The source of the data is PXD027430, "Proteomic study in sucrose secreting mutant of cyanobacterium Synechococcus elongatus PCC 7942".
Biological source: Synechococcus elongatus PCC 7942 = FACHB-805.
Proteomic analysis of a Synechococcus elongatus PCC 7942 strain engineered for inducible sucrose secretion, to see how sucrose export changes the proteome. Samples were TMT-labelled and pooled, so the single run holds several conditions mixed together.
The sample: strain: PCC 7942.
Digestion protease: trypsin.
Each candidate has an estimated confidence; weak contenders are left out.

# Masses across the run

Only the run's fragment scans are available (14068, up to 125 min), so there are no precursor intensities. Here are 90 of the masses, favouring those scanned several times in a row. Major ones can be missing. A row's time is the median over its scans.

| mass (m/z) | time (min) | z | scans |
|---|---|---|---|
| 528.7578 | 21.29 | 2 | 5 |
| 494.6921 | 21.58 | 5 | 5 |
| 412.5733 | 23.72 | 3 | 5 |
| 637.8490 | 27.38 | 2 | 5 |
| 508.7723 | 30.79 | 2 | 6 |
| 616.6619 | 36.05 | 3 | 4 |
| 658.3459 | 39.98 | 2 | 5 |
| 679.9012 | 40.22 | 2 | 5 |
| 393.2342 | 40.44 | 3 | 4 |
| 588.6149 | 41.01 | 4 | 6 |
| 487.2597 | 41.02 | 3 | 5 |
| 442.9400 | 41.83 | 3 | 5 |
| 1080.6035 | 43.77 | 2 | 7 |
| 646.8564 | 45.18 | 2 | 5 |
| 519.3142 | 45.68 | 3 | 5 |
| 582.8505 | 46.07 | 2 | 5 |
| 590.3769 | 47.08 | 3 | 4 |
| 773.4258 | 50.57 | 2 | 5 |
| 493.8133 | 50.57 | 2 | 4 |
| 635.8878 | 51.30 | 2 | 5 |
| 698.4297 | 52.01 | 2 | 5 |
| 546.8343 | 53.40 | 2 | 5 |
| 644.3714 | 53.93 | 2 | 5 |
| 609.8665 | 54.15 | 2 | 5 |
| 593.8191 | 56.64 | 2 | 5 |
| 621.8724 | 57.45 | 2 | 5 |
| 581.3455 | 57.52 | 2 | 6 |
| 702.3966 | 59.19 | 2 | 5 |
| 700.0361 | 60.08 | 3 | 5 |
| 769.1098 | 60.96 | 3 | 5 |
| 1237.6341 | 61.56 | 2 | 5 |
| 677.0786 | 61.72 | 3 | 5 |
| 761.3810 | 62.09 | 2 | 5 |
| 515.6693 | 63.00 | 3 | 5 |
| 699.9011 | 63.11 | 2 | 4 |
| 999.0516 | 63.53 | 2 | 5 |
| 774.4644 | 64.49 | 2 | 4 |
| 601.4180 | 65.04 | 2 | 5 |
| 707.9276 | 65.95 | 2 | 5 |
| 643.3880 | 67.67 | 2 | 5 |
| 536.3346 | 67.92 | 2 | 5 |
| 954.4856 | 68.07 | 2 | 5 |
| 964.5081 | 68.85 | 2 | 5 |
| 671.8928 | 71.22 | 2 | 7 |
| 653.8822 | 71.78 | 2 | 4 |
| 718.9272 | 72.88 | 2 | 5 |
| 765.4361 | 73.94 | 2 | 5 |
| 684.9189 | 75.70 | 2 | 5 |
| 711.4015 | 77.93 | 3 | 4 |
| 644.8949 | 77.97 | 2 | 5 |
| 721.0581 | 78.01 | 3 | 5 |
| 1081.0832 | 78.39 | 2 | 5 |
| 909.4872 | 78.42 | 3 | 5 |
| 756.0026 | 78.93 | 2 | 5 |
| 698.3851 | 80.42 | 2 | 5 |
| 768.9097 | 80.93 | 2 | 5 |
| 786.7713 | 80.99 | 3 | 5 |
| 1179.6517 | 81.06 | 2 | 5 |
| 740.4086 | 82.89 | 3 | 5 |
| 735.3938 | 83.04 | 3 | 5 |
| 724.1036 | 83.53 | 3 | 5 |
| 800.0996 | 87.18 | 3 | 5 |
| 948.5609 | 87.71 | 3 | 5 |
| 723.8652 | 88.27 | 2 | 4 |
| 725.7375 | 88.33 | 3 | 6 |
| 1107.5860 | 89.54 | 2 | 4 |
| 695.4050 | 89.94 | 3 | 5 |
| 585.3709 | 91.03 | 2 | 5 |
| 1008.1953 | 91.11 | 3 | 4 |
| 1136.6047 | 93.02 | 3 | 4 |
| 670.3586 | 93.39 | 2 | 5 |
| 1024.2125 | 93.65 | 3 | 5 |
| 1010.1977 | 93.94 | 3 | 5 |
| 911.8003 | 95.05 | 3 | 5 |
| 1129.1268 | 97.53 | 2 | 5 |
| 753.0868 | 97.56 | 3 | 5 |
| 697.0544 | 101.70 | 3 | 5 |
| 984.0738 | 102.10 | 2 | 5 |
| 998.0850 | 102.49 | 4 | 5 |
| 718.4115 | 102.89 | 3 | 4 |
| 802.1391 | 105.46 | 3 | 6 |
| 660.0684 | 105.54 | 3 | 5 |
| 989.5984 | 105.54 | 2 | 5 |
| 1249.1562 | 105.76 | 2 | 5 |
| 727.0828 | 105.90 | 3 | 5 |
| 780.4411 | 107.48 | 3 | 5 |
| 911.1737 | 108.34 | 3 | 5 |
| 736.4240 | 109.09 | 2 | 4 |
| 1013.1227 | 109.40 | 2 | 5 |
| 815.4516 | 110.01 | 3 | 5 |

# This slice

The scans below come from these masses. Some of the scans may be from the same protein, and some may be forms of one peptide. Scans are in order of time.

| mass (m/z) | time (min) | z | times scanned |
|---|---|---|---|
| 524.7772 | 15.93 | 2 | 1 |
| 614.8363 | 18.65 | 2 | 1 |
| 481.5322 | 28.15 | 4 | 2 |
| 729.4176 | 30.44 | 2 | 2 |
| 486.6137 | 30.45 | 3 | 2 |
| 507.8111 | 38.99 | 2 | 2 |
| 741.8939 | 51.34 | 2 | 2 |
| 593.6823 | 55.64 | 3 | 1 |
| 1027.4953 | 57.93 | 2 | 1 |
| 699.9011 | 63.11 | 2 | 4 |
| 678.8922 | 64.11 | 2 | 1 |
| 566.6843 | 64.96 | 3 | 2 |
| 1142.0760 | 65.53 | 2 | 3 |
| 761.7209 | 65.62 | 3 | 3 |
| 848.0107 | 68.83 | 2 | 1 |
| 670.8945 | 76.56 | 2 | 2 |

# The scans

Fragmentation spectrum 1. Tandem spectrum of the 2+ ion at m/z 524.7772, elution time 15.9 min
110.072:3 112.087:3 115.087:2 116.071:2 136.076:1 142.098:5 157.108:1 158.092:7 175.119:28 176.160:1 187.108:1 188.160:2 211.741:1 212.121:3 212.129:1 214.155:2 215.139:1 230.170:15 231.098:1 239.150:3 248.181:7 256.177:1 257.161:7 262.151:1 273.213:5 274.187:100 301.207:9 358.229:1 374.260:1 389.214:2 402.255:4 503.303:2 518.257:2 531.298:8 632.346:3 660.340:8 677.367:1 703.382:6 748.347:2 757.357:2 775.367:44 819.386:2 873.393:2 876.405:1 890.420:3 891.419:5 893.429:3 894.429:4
Proposed peptide: [+229.1629]-ATEEDVR (prob. 99%)
Peak labels: immonium R-NH3 = 112.087; y_1-H2O = 157.108; y_1-NH3 = 158.092; y_1 = 175.119; cleaved tag = 230.170; int TE = 231.098; y_2-H2O = 256.177; y_2-NH3 = 257.161; a_1 = 273.213; y_2 = 274.187; b_1 = 301.207; a_2 = 374.260; y_3 = 389.214; b_2 = 402.255; a_3 = 503.303; y_4 = 518.257; b_3 = 531.298; a_4 = 632.346; b_4 = 660.340; y_6 = 748.347; b_5-H2O = 757.357; b_5 = 775.367

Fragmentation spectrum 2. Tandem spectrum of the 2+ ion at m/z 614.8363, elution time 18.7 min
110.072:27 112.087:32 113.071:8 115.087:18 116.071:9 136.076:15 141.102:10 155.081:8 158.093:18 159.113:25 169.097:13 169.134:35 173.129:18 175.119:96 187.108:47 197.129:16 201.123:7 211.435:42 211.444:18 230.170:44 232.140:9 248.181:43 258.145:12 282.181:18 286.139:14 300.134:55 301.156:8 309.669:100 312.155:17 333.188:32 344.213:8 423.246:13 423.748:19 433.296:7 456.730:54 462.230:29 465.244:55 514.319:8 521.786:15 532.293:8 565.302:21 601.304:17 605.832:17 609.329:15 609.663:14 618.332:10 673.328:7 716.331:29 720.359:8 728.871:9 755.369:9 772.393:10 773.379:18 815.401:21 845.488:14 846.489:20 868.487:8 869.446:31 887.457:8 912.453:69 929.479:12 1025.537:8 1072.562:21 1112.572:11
Proposed peptide: VSLPVDRETGR (prob. 99%)
Peak labels: immonium R-NH3 = 112.087; y_1-NH3 = 158.093; a_2 = 159.113; b_2-H2O = 169.097; int PV-CO = 169.134; int SL-CO = 173.129; y_1 = 175.119; b_2 = 187.108; int PV = 197.129; int SL = 201.123; y_2 = 232.140; b_3-H2O = 282.181; y_5-NH3^2 = 301.156; y_5^2 = 309.669; int PVD = 312.155; y_3 = 333.188; y_8-NH3^2 = 456.730; y_4 = 462.230; y_8^2 = 465.244; y_9^2 = 521.786; y_10^2 = 565.302; y_5-NH3 = 601.304; p-H2O^2 = 605.832; y_5 = 618.332; y_6-NH3 = 716.331; y_7-NH3 = 815.401; y_8-NH3 = 912.453; y_8 = 929.479; y_9-NH3 = 1025.537; y_10-NH3 = 1112.572

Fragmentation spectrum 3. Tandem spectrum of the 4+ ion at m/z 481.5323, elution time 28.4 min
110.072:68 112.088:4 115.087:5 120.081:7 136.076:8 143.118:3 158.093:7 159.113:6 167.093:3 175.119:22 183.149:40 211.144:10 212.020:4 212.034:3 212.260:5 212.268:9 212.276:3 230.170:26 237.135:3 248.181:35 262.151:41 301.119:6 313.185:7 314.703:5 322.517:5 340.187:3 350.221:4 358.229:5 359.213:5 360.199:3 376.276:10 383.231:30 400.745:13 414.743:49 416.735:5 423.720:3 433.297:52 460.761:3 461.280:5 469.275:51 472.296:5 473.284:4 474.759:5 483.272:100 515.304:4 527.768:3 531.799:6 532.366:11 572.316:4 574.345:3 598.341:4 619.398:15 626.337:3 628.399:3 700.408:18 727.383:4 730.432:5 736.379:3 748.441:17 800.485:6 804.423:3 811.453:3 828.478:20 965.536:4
Proposed peptide: [+229.1629]-RLEAEHPIESVGK[+229.1629] (prob. 99%)
Peak labels: immonium H = 110.072; immonium R-NH3 = 112.088; int PI-CO = 183.149; int PI = 211.144; cleaved tag = 230.170; b_3^2 = 314.703; b_6^3 = 322.517; int PIE = 340.187; b_4^2 = 350.221; y_1 = 376.276; b_5^2 = 414.743; y_2 = 433.297; b_6-NH3^2 = 474.759; b_6^2 = 483.272; b_7^2 = 531.799; y_3 = 532.366; y_4 = 619.398; b_3 = 628.399; y_5-H2O = 730.432; y_5 = 748.441; a_5 = 800.485; b_5-NH3 = 811.453; b_5 = 828.478; b_6 = 965.536

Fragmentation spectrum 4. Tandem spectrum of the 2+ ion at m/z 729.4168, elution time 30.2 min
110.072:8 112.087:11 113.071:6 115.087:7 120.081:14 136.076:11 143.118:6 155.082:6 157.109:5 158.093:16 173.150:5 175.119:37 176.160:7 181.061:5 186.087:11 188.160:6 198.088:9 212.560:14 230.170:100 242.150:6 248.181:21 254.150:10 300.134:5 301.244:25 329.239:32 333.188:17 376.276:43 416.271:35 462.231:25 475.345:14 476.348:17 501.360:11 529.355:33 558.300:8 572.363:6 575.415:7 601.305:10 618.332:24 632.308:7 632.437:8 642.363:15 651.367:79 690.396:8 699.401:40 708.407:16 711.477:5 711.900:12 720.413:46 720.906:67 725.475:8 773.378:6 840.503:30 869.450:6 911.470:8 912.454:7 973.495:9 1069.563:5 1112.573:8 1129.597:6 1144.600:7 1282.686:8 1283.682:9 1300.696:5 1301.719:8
Compared with scan 2, the neutral mass is about 229.16 Da heavier. Recurring here: that scan's y_1, y_3, y_4 and y_5. Moved by the same mass: that scan's b_2 to 416.271.
Proposed peptide: [+229.1629]-VSLPVDRETGR (prob. 99%)
Peak labels: immonium R-NH3 = 112.087; y_1-H2O = 157.109; y_1-NH3 = 158.093; y_1 = 175.119; cleaved tag = 230.170; a_1 = 301.244; b_1 = 329.239; y_3 = 333.188; b_2 = 416.271; y_4 = 462.231; a_3 = 501.360; b_3 = 529.355; y_5-NH3 = 601.305; y_5 = 618.332; b_10^2 = 642.363; p-H2O^2 = 720.413; p-NH3^2 = 720.906; b_5 = 725.475; b_6 = 840.503; y_8-H2O = 911.470; y_8-NH3 = 912.454; y_10-NH3 = 1112.573; y_10 = 1129.597

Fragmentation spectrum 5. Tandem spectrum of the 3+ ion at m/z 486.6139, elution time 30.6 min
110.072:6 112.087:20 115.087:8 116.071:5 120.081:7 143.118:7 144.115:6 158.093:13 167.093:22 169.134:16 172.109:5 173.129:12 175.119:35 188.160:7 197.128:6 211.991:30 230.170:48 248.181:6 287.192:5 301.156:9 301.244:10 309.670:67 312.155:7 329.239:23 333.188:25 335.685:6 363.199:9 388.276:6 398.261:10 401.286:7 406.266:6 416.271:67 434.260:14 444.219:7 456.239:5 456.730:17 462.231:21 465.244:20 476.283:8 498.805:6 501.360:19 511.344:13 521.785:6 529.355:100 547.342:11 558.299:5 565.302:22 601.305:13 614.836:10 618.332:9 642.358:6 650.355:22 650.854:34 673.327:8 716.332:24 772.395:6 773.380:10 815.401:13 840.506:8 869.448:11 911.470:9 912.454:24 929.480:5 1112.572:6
The same neutral mass as scan 4, in a different charge state and at about the same time. Recurring here: scan 4's b_2, b_3, b_6, b_10^2, y_1, y_3, y_4 and y_5.
Proposed peptide: [+229.1629]-VSLPVDRETGR (prob. 99%)
Peak labels: immonium R-NH3 = 112.087; y_1-NH3 = 158.093; int PV-CO = 169.134; y_1 = 175.119; int PV = 197.128; cleaved tag = 230.170; y_5-NH3^2 = 301.156; a_1 = 301.244; y_5^2 = 309.670; int PVD = 312.155; b_1 = 329.239; y_3 = 333.188; a_2 = 388.276; b_2-H2O = 398.261; b_2 = 416.271; y_4-H2O = 444.219; y_8-H2O^2 = 456.239; y_8-NH3^2 = 456.730; y_4 = 462.231; y_8^2 = 465.244; b_7^2 = 498.805; a_3 = 501.360; b_3-H2O = 511.344; y_9^2 = 521.785; b_3 = 529.355; y_10^2 = 565.302; y_5-NH3 = 601.305; y_5 = 618.332; b_10^2 = 642.358; y_6-NH3 = 716.332; y_7-NH3 = 815.401; b_6 = 840.506; y_8-H2O = 911.470; y_8-NH3 = 912.454; y_8 = 929.480; y_10-NH3 = 1112.572

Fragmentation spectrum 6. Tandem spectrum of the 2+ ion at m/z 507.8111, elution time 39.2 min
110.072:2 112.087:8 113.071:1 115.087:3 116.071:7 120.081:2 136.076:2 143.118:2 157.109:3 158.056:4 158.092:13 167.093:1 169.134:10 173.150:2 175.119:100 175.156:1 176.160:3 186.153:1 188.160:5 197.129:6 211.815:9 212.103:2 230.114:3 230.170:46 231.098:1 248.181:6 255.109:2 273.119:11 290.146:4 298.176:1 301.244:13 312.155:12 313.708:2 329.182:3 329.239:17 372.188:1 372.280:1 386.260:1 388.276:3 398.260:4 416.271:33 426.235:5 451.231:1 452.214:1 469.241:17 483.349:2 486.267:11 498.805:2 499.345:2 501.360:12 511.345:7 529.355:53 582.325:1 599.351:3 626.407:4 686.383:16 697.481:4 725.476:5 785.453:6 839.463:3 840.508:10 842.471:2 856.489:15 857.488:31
Against scan 4, the neutral mass is about 443.21 Da lighter. The peaks in common include that scan's b_1, b_2, b_3, b_5, b_6 and y_1. Moved by the same mass: scan 4's y_10 to 686.383 (y_6 here).
Proposed peptide: [+229.1629]-VSLPVDR (prob. 99%)
Peak labels: immonium R-NH3 = 112.087; y_1-H2O = 157.109; y_1-NH3 = 158.092; int PV-CO = 169.134; y_1 = 175.119; int PV = 197.129; cleaved tag = 230.170; y_2-NH3 = 273.119; y_2 = 290.146; int SLP = 298.176; a_1 = 301.244; int PVD = 312.155; b_1 = 329.239; y_3-NH3 = 372.188; a_2 = 388.276; b_2-H2O = 398.260; b_2 = 416.271; y_4-NH3 = 469.241; y_4 = 486.267; p-H2O^2 = 498.805; a_3 = 501.360; b_3-H2O = 511.345; b_3 = 529.355; y_5-NH3 = 582.325; y_5 = 599.351; b_4 = 626.407; y_6 = 686.383; a_5 = 697.481; b_5 = 725.476; b_6 = 840.508

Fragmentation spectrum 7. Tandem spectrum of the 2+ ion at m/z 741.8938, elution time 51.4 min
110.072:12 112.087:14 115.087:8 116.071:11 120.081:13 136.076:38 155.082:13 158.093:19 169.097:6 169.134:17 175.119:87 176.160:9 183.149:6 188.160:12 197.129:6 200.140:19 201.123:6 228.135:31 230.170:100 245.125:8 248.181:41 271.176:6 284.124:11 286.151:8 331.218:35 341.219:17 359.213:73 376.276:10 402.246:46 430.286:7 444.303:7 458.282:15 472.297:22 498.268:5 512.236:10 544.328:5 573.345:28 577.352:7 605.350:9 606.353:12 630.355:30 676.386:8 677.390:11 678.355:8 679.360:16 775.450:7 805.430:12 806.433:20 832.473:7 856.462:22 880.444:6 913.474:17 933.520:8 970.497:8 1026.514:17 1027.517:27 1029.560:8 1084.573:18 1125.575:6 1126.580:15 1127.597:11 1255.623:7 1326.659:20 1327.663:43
Proposed peptide: [+229.1629]-EVFAEYGPVSR (prob. 99%)
Peak labels: immonium R-NH3 = 112.087; immonium F = 120.081; immonium Y = 136.076; y_1-NH3 = 158.093; y_1 = 175.119; cleaved tag = 230.170; y_2-NH3 = 245.125; a_1 = 331.218; b_1 = 359.213; a_2 = 430.286; b_2 = 458.282; y_5-NH3 = 498.268; a_3 = 577.352; b_3 = 605.350; b_4 = 676.386; y_6 = 678.355; b_5 = 805.430

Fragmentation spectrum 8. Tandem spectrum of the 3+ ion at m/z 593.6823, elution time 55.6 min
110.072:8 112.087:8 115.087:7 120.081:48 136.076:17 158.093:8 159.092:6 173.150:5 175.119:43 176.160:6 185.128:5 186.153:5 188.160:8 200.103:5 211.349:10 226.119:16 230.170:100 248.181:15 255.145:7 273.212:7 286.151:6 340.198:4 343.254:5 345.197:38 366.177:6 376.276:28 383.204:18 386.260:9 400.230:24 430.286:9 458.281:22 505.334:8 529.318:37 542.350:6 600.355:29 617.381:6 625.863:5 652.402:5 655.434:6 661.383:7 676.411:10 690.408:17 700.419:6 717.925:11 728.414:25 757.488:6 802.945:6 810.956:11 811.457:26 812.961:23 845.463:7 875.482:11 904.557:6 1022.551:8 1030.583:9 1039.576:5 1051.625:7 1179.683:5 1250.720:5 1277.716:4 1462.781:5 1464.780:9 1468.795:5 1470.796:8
Proposed peptide: [+229.1629]-DLAAQFFK[+229.1629]PQR (prob. 99%)
Peak labels: immonium R-NH3 = 112.087; immonium F = 120.081; y_1-NH3 = 158.093; y_1 = 175.119; int LA = 185.128; int AQ = 200.103; int PQ = 226.119; cleaved tag = 230.170; y_2-NH3 = 286.151; b_1 = 345.197; y_3-NH3 = 383.204; y_3 = 400.230; a_2 = 430.286; b_2 = 458.281; int FK[+229.1629] = 505.334; b_3 = 529.318; b_4 = 600.355; y_8^2 = 625.863; int FFK[+229.1629] = 652.402; y_9^2 = 661.383; b_8^2 = 690.408; a_5 = 700.419; y_10^2 = 717.925; b_5 = 728.414; y_4 = 757.488; b_6 = 875.482; y_5 = 904.557; b_7 = 1022.551; y_6 = 1051.625; y_7 = 1179.683; y_8 = 1250.720

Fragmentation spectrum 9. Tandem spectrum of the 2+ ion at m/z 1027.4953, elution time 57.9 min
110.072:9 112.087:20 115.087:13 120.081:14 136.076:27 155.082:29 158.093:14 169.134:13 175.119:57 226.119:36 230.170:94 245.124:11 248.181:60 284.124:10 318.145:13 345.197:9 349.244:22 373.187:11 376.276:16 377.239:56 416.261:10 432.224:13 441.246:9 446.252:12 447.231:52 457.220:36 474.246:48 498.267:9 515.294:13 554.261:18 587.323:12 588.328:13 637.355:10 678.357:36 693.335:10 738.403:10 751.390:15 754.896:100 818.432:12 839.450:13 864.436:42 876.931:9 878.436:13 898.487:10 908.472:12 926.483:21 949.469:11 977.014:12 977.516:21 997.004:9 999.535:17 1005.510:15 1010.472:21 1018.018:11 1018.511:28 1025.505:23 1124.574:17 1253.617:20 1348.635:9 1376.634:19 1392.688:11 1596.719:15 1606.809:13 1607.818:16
Relative to scan 7, the neutral mass is about 571.20 Da heavier. The peaks in common include that scan's y_1 and y_6. Shifted by that mass: scan 7's b_5 to 1376.634 (b_12 here).
Proposed peptide: ATEEDVREVFAEYGPVSR (prob. 99%)
Peak labels: immonium R-NH3 = 112.087; immonium F = 120.081; immonium Y = 136.076; b_2-H2O = 155.082; y_1-NH3 = 158.093; y_1 = 175.119; y_2-NH3 = 245.124; b_3-H2O = 284.124; int YGP = 318.145; y_4-NH3 = 441.246; y_5-NH3 = 498.267; y_5 = 515.294; y_6 = 678.357; y_13^2 = 754.896; y_15^2 = 876.931; y_8 = 878.436; y_9 = 1025.505; y_10 = 1124.574; y_11 = 1253.617; a_12 = 1348.635; b_12 = 1376.634; y_12-NH3 = 1392.688; b_14 = 1596.719

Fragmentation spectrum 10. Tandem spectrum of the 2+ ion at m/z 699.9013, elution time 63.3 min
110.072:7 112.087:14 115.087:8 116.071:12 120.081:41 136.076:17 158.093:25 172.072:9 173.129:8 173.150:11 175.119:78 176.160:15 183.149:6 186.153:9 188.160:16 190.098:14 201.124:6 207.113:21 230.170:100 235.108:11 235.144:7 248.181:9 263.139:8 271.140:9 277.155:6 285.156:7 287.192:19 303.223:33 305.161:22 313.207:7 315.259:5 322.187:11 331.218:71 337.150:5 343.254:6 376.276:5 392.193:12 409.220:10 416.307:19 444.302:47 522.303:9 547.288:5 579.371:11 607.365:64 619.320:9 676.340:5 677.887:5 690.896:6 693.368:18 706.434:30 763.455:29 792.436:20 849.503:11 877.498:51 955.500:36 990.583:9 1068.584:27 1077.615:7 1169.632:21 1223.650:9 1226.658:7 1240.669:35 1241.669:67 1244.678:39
Proposed peptide: [+229.1629]-TIYVGNLSFR (prob. 99%)
Peak labels: immonium R-NH3 = 112.087; immonium F = 120.081; immonium Y = 136.076; y_1-NH3 = 158.093; int GN = 172.072; int LS-CO = 173.129; y_1 = 175.119; int LS = 201.124; int SF-CO = 207.113; cleaved tag = 230.170; int SF = 235.108; int YV-CO = 235.144; int YV = 263.139; int VGN = 271.140; int IY = 277.155; int GNL = 285.156; a_1 = 303.223; y_2-NH3 = 305.161; y_2 = 322.187; b_1 = 331.218; y_3-NH3 = 392.193; y_3 = 409.220; a_2 = 416.307; b_2 = 444.302; y_4 = 522.303; a_3 = 579.371; b_3 = 607.365; y_5-NH3 = 619.320; y_6-NH3 = 676.340; p-H2O^2 = 690.896; y_6 = 693.368; b_4 = 706.434; b_5 = 763.455; y_7 = 792.436; a_6 = 849.503; b_6 = 877.498; y_8 = 955.500; b_7 = 990.583; y_9 = 1068.584; b_8 = 1077.615

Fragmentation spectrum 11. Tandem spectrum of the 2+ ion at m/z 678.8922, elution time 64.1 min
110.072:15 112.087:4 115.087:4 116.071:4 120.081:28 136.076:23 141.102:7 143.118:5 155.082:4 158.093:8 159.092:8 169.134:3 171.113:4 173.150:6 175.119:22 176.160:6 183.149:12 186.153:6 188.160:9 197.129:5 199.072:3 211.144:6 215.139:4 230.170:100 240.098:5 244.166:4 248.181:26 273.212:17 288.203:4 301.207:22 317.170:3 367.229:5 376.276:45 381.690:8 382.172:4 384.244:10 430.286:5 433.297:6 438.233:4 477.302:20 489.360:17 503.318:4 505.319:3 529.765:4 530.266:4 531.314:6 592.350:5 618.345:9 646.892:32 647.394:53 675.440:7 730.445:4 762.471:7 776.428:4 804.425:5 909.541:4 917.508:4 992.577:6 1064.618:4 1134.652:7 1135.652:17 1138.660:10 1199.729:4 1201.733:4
Proposed peptide: [+229.1629]-AM[+15.9949]FSWLK[+229.1629] (prob. 99%)
Peak labels: immonium F = 120.081; immonium W = 159.092; cleaved tag = 230.170; a_1 = 273.212; b_1 = 301.207; y_1 = 376.276; b_2-CH4SO = 384.244; y_2 = 489.360; b_3-CH4SO = 531.314; b_4-CH4SO = 618.345; p-CH4SO^2 = 646.892; y_3 = 675.440; y_4 = 762.471; b_5-CH4SO = 804.425; y_5 = 909.541; b_6-CH4SO = 917.508; y_6-CH4SO = 992.577

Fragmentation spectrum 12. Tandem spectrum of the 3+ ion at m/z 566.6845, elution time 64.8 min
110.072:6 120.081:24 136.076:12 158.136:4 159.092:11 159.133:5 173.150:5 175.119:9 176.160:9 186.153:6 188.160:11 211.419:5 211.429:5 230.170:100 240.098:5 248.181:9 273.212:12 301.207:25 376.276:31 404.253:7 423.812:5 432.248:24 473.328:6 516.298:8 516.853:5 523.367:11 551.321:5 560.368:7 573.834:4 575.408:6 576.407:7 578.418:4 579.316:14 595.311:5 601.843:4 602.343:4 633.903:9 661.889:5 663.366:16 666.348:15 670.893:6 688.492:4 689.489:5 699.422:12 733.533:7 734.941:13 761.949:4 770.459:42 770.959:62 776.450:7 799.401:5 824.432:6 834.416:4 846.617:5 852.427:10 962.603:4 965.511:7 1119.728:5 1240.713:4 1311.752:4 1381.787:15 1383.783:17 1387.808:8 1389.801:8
Proposed peptide: [+229.1629]-AMFSWLK[+229.1629]K[+229.1629] (prob. 99%)
Peak labels: immonium F = 120.081; immonium W = 159.092; cleaved tag = 230.170; a_1 = 273.212; b_1 = 301.207; y_1 = 376.276; a_2 = 404.253; y_3^2 = 423.812; b_2 = 432.248; y_4^2 = 516.853; a_3 = 551.321; y_5^2 = 560.368; b_3 = 579.316; y_6^2 = 633.903; b_7^2 = 661.889; b_4 = 666.348; y_7^2 = 699.422; y_2 = 733.533; a_5 = 824.432; b_5-H2O = 834.416; y_3 = 846.617; b_5 = 852.427; b_6 = 965.511; y_5 = 1119.728

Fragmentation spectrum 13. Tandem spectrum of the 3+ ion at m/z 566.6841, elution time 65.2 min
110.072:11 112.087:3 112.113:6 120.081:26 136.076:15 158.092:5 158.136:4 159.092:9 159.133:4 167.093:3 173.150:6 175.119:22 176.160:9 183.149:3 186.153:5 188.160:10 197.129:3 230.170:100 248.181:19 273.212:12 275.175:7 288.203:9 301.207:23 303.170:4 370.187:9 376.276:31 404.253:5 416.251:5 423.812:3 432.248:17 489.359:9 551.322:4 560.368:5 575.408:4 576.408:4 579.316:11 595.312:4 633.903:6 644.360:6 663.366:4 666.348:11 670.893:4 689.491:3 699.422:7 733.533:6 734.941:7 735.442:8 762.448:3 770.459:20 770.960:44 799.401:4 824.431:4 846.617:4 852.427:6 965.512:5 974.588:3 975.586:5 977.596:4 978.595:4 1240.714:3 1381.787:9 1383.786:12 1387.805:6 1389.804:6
The same precursor as scan 12 and at about the same time. The peaks in common include scan 12's b_6, y_1, y_2, y_3, y_3^2, y_5^2, y_6^2 and y_7^2.
Proposed peptide: [+229.1629]-AMFSWLK[+229.1629]K[+229.1629] (prob. 99%)
Peak labels: immonium F = 120.081; immonium W = 159.092; cleaved tag = 230.170; a_1 = 273.212; b_1 = 301.207; y_1 = 376.276; a_2 = 404.253; y_3^2 = 423.812; b_2 = 432.248; a_3 = 551.322; y_5^2 = 560.368; b_3 = 579.316; y_6^2 = 633.903; b_4 = 666.348; y_7^2 = 699.422; y_2 = 733.533; a_5 = 824.431; y_3 = 846.617; b_5 = 852.427; b_6 = 965.512

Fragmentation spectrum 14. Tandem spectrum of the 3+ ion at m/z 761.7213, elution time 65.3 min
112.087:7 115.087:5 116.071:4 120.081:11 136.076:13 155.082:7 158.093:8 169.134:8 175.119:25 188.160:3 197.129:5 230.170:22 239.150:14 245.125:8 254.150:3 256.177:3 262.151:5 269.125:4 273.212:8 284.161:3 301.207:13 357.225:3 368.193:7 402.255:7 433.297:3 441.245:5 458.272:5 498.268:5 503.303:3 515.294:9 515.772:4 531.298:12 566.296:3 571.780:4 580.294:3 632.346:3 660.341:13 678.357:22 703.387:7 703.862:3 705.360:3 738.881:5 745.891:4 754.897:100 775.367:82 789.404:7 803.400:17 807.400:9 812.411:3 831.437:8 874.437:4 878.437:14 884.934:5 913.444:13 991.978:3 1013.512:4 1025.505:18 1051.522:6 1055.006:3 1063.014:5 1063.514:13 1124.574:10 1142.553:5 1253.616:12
Relative to scan 9, the neutral mass is about 229.17 Da heavier. Recurring here: scan 9's y_1, y_5, y_6, y_8, y_9, y_10, y_11 and y_13^2.
Proposed peptide: [+229.1629]-ATEEDVREVFAEYGPVSR (prob. 99%)
Peak labels: immonium R-NH3 = 112.087; immonium F = 120.081; immonium Y = 136.076; int GP = 155.082; y_1-NH3 = 158.093; int PV-CO = 169.134; y_1 = 175.119; int PV = 197.129; cleaved tag = 230.170; y_2-NH3 = 245.125; int GPV = 254.150; int VR = 256.177; y_2 = 262.151; a_1 = 273.212; int PVS = 284.161; b_1 = 301.207; b_2 = 402.255; y_4-NH3 = 441.245; y_4 = 458.272; y_5-NH3 = 498.268; a_3 = 503.303; y_5 = 515.294; b_7^2 = 515.772; b_3 = 531.298; b_8-NH3^2 = 571.780; b_8^2 = 580.294; a_4 = 632.346; b_4 = 660.341; y_6 = 678.357; y_12^2 = 705.360; b_11^2 = 738.881; y_13-H2O^2 = 745.891; y_13^2 = 754.897; b_5 = 775.367; b_12^2 = 803.400; y_7 = 807.400; y_14^2 = 812.411; b_6 = 874.437; y_8 = 878.437; b_13^2 = 884.934; b_14^2 = 913.444; y_17^2 = 991.978; b_7-NH3 = 1013.512; y_9 = 1025.505; y_10 = 1124.574; b_8-NH3 = 1142.553; y_11 = 1253.616

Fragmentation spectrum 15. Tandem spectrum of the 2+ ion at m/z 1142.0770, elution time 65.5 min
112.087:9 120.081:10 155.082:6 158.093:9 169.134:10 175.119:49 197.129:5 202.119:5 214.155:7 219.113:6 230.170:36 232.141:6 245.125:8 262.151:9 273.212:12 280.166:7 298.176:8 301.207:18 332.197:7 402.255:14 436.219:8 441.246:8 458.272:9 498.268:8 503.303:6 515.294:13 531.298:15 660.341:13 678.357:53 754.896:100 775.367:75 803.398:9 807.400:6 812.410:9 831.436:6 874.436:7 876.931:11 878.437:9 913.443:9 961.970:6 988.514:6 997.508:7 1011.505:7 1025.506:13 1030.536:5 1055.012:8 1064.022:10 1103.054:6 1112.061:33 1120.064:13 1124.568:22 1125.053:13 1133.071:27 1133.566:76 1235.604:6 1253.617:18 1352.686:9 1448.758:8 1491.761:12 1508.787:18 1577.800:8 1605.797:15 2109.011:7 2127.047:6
The same neutral mass as scan 14, in a different charge state and at about the same time. The peaks in common include that scan's y_6, y_7, y_8, y_9, y_10, y_11, y_13^2 and y_14^2.
Proposed peptide: [+229.1629]-ATEEDVREVFAEYGPVSR (prob. 99%)
Peak labels: immonium R-NH3 = 112.087; immonium F = 120.081; int GP = 155.082; y_1-NH3 = 158.093; int PV-CO = 169.134; y_1 = 175.119; int PV = 197.129; int FA = 219.113; cleaved tag = 230.170; y_2-NH3 = 245.125; y_2 = 262.151; a_1 = 273.212; b_1 = 301.207; b_2 = 402.255; y_4-NH3 = 441.246; y_4 = 458.272; y_5-NH3 = 498.268; a_3 = 503.303; y_5 = 515.294; b_3 = 531.298; b_4 = 660.341; y_6 = 678.357; y_13^2 = 754.896; b_5 = 775.367; b_12^2 = 803.398; y_7 = 807.400; y_14^2 = 812.410; b_6 = 874.436; y_15^2 = 876.931; y_8 = 878.437; b_14^2 = 913.443; b_15^2 = 961.970; b_16^2 = 1011.505; y_9 = 1025.506; b_7 = 1030.536; b_17^2 = 1055.012; y_10 = 1124.568; p-H2O^2 = 1133.071; p-NH3^2 = 1133.566; y_11-H2O = 1235.604; y_11 = 1253.617; y_13-NH3 = 1491.761; y_13 = 1508.787; a_12 = 1577.800; b_12 = 1605.797

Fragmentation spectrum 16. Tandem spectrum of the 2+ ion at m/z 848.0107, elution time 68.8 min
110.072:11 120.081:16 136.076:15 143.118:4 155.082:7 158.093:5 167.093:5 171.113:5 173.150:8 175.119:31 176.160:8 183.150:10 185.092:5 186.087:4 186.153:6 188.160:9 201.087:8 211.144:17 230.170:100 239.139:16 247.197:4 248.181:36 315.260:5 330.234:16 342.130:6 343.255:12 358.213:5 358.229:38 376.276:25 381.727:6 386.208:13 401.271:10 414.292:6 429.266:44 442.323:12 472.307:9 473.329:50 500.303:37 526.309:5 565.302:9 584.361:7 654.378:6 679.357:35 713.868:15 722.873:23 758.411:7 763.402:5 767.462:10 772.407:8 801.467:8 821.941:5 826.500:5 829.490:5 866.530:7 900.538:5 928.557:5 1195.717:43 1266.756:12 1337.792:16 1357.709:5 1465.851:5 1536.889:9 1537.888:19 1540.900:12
Proposed peptide: [+229.1629]-QAAPGLVQGLSGLVR (prob. 99%)
Peak labels: y_1-NH3 = 158.093; y_1 = 175.119; cleaved tag = 230.170; a_1 = 330.234; b_1 = 358.229; a_2 = 401.271; b_2 = 429.266; a_3 = 472.307; b_3 = 500.303; b_5 = 654.378; b_6 = 767.462; y_8 = 829.490; b_7 = 866.530; y_9 = 928.557; y_12 = 1195.717; y_13 = 1266.756; y_14 = 1337.792

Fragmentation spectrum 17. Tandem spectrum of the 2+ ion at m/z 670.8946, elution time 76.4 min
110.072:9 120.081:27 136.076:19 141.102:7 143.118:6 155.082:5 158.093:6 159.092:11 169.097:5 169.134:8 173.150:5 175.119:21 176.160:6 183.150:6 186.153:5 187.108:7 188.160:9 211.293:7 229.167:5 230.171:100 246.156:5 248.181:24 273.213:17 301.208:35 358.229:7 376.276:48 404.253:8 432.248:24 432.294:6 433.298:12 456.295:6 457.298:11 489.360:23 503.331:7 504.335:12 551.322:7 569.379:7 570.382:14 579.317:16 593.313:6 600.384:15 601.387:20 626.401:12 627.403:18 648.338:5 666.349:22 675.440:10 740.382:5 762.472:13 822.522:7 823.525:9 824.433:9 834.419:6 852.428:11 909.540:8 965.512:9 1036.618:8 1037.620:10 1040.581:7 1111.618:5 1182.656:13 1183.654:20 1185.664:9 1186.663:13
Compared with scan 11, the neutral mass is about 16.00 Da lighter. Recurring here: scan 11's b_1, y_1, y_2, y_3, y_4 and y_5.
Proposed peptide: [+229.1629]-AMFSWLK[+229.1629] (prob. 99%)
Peak labels: immonium F = 120.081; immonium W = 159.092; cleaved tag = 230.171; a_1 = 273.213; b_1 = 301.208; y_1 = 376.276; a_2 = 404.253; b_2 = 432.248; y_2 = 489.360; a_3 = 551.322; b_3 = 579.317; b_4-H2O = 648.338; b_4 = 666.349; y_3 = 675.440; y_4 = 762.472; a_5 = 824.433; b_5-H2O = 834.419; b_5 = 852.428; y_5 = 909.540; b_6 = 965.512; y_6 = 1040.581
Probably co-isolated: [+229.1629]-QVIGPVVDVEFPAGK[+229.1629]/3 at m/z 671.73, with y_2 = 433.298; b_2 = 457.298; y_3 = 504.335; b_3 = 570.382; y_4 = 601.387; b_4 = 627.403; b_6 = 823.525; b_8 = 1037.620

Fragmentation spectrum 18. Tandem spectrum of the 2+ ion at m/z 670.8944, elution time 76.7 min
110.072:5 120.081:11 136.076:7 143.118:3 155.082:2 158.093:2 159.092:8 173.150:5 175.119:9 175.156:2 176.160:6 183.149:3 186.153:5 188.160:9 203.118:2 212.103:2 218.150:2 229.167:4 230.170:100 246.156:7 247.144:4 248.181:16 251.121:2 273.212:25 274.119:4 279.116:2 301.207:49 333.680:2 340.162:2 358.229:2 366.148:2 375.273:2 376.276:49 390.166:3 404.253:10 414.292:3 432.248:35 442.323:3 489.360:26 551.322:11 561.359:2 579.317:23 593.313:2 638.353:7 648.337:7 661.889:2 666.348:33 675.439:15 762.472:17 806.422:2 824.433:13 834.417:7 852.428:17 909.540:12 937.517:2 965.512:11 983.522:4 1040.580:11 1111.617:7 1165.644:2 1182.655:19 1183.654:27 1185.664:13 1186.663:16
The same precursor as scan 17 and at about the same time. The peaks in common include that scan's b_5, b_6, y_1, y_2, y_3, y_4, y_5 and y_6.
Proposed peptide: [+229.1629]-AMFSWLK[+229.1629] (prob. 99%)
Peak labels: immonium F = 120.081; immonium W = 159.092; cleaved tag = 230.170; int MF-CO = 251.121; a_1 = 273.212; int SW = 274.119; int MF = 279.116; b_1 = 301.207; int MFS = 366.148; y_1 = 376.276; a_2 = 404.253; b_2 = 432.248; y_2 = 489.360; a_3 = 551.322; b_3 = 579.317; a_4 = 638.353; b_4-H2O = 648.337; p-H2O^2 = 661.889; b_4 = 666.348; y_3 = 675.439; y_4 = 762.472; a_5 = 824.433; b_5-H2O = 834.417; b_5 = 852.428; y_5 = 909.540; a_6 = 937.517; b_6 = 965.512; y_6 = 1040.580

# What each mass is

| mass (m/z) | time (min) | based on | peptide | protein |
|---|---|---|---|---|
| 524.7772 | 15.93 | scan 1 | [+229.1629]-ATEEDVR | RNA-binding region RNP-1 (Q31LP0) |
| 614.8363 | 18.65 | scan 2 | VSLPVDRETGR | RNA-binding region RNP-1 (Q31LP0) |
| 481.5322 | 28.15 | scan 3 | [+229.1629]-RLEAEHPIESVGK[+229.1629] | ilvC |
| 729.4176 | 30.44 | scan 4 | [+229.1629]-VSLPVDRETGR | RNA-binding region RNP-1 (Q31LP0) |
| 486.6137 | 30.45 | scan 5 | [+229.1629]-VSLPVDRETGR | RNA-binding region RNP-1 (Q31LP0) |
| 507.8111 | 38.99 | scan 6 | [+229.1629]-VSLPVDR | RNA-binding region RNP-1 (Q31LP0) |
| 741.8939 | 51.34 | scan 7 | [+229.1629]-EVFAEYGPVSR | RNA-binding region RNP-1 (Q31LP0) |
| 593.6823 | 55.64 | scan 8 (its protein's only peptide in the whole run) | [+229.1629]-DLAAQFFK[+229.1629]PQR | ORF1 (rests on one peptide) |
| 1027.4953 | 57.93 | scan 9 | ATEEDVREVFAEYGPVSR | RNA-binding region RNP-1 (Q31LP0) |
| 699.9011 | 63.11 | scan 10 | [+229.1629]-TIYVGNLSFR | RNA-binding region RNP-1 (Q31LP0) |
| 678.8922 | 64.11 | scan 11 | [+229.1629]-AM[+15.9949]FSWLK[+229.1629] | ilvC |
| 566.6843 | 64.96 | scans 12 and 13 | [+229.1629]-AMFSWLK[+229.1629]K[+229.1629] | ilvC |
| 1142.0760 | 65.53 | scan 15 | [+229.1629]-ATEEDVREVFAEYGPVSR | RNA-binding region RNP-1 (Q31LP0) |
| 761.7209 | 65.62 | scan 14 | [+229.1629]-ATEEDVREVFAEYGPVSR | RNA-binding region RNP-1 (Q31LP0) |
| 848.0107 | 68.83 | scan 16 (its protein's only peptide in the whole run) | [+229.1629]-QAAPGLVQGLSGLVR | Co-chaperone DjlA N-terminal domain-containing protein (Q31MX4) (rests on one peptide) |
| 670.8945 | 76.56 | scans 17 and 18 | [+229.1629]-AMFSWLK[+229.1629] | ilvC |

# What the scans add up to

- Scans 1, 2, 4, 5, 6, 7, 9, 10, 14 and 15: 6 peptides of RNA-binding region RNP-1 (Synpcc7942_1999, Q31LP0). These scans cover residues 2-40 of its 95 residues.
- Scans 3, 11, 12, 13, 17 and 18: 3 peptides of Ketol-acid reductoisomerase (NADP(+)) (ilvC, Q31MY7). These scans cover residues 307-319 and 323-330 of its 330 residues.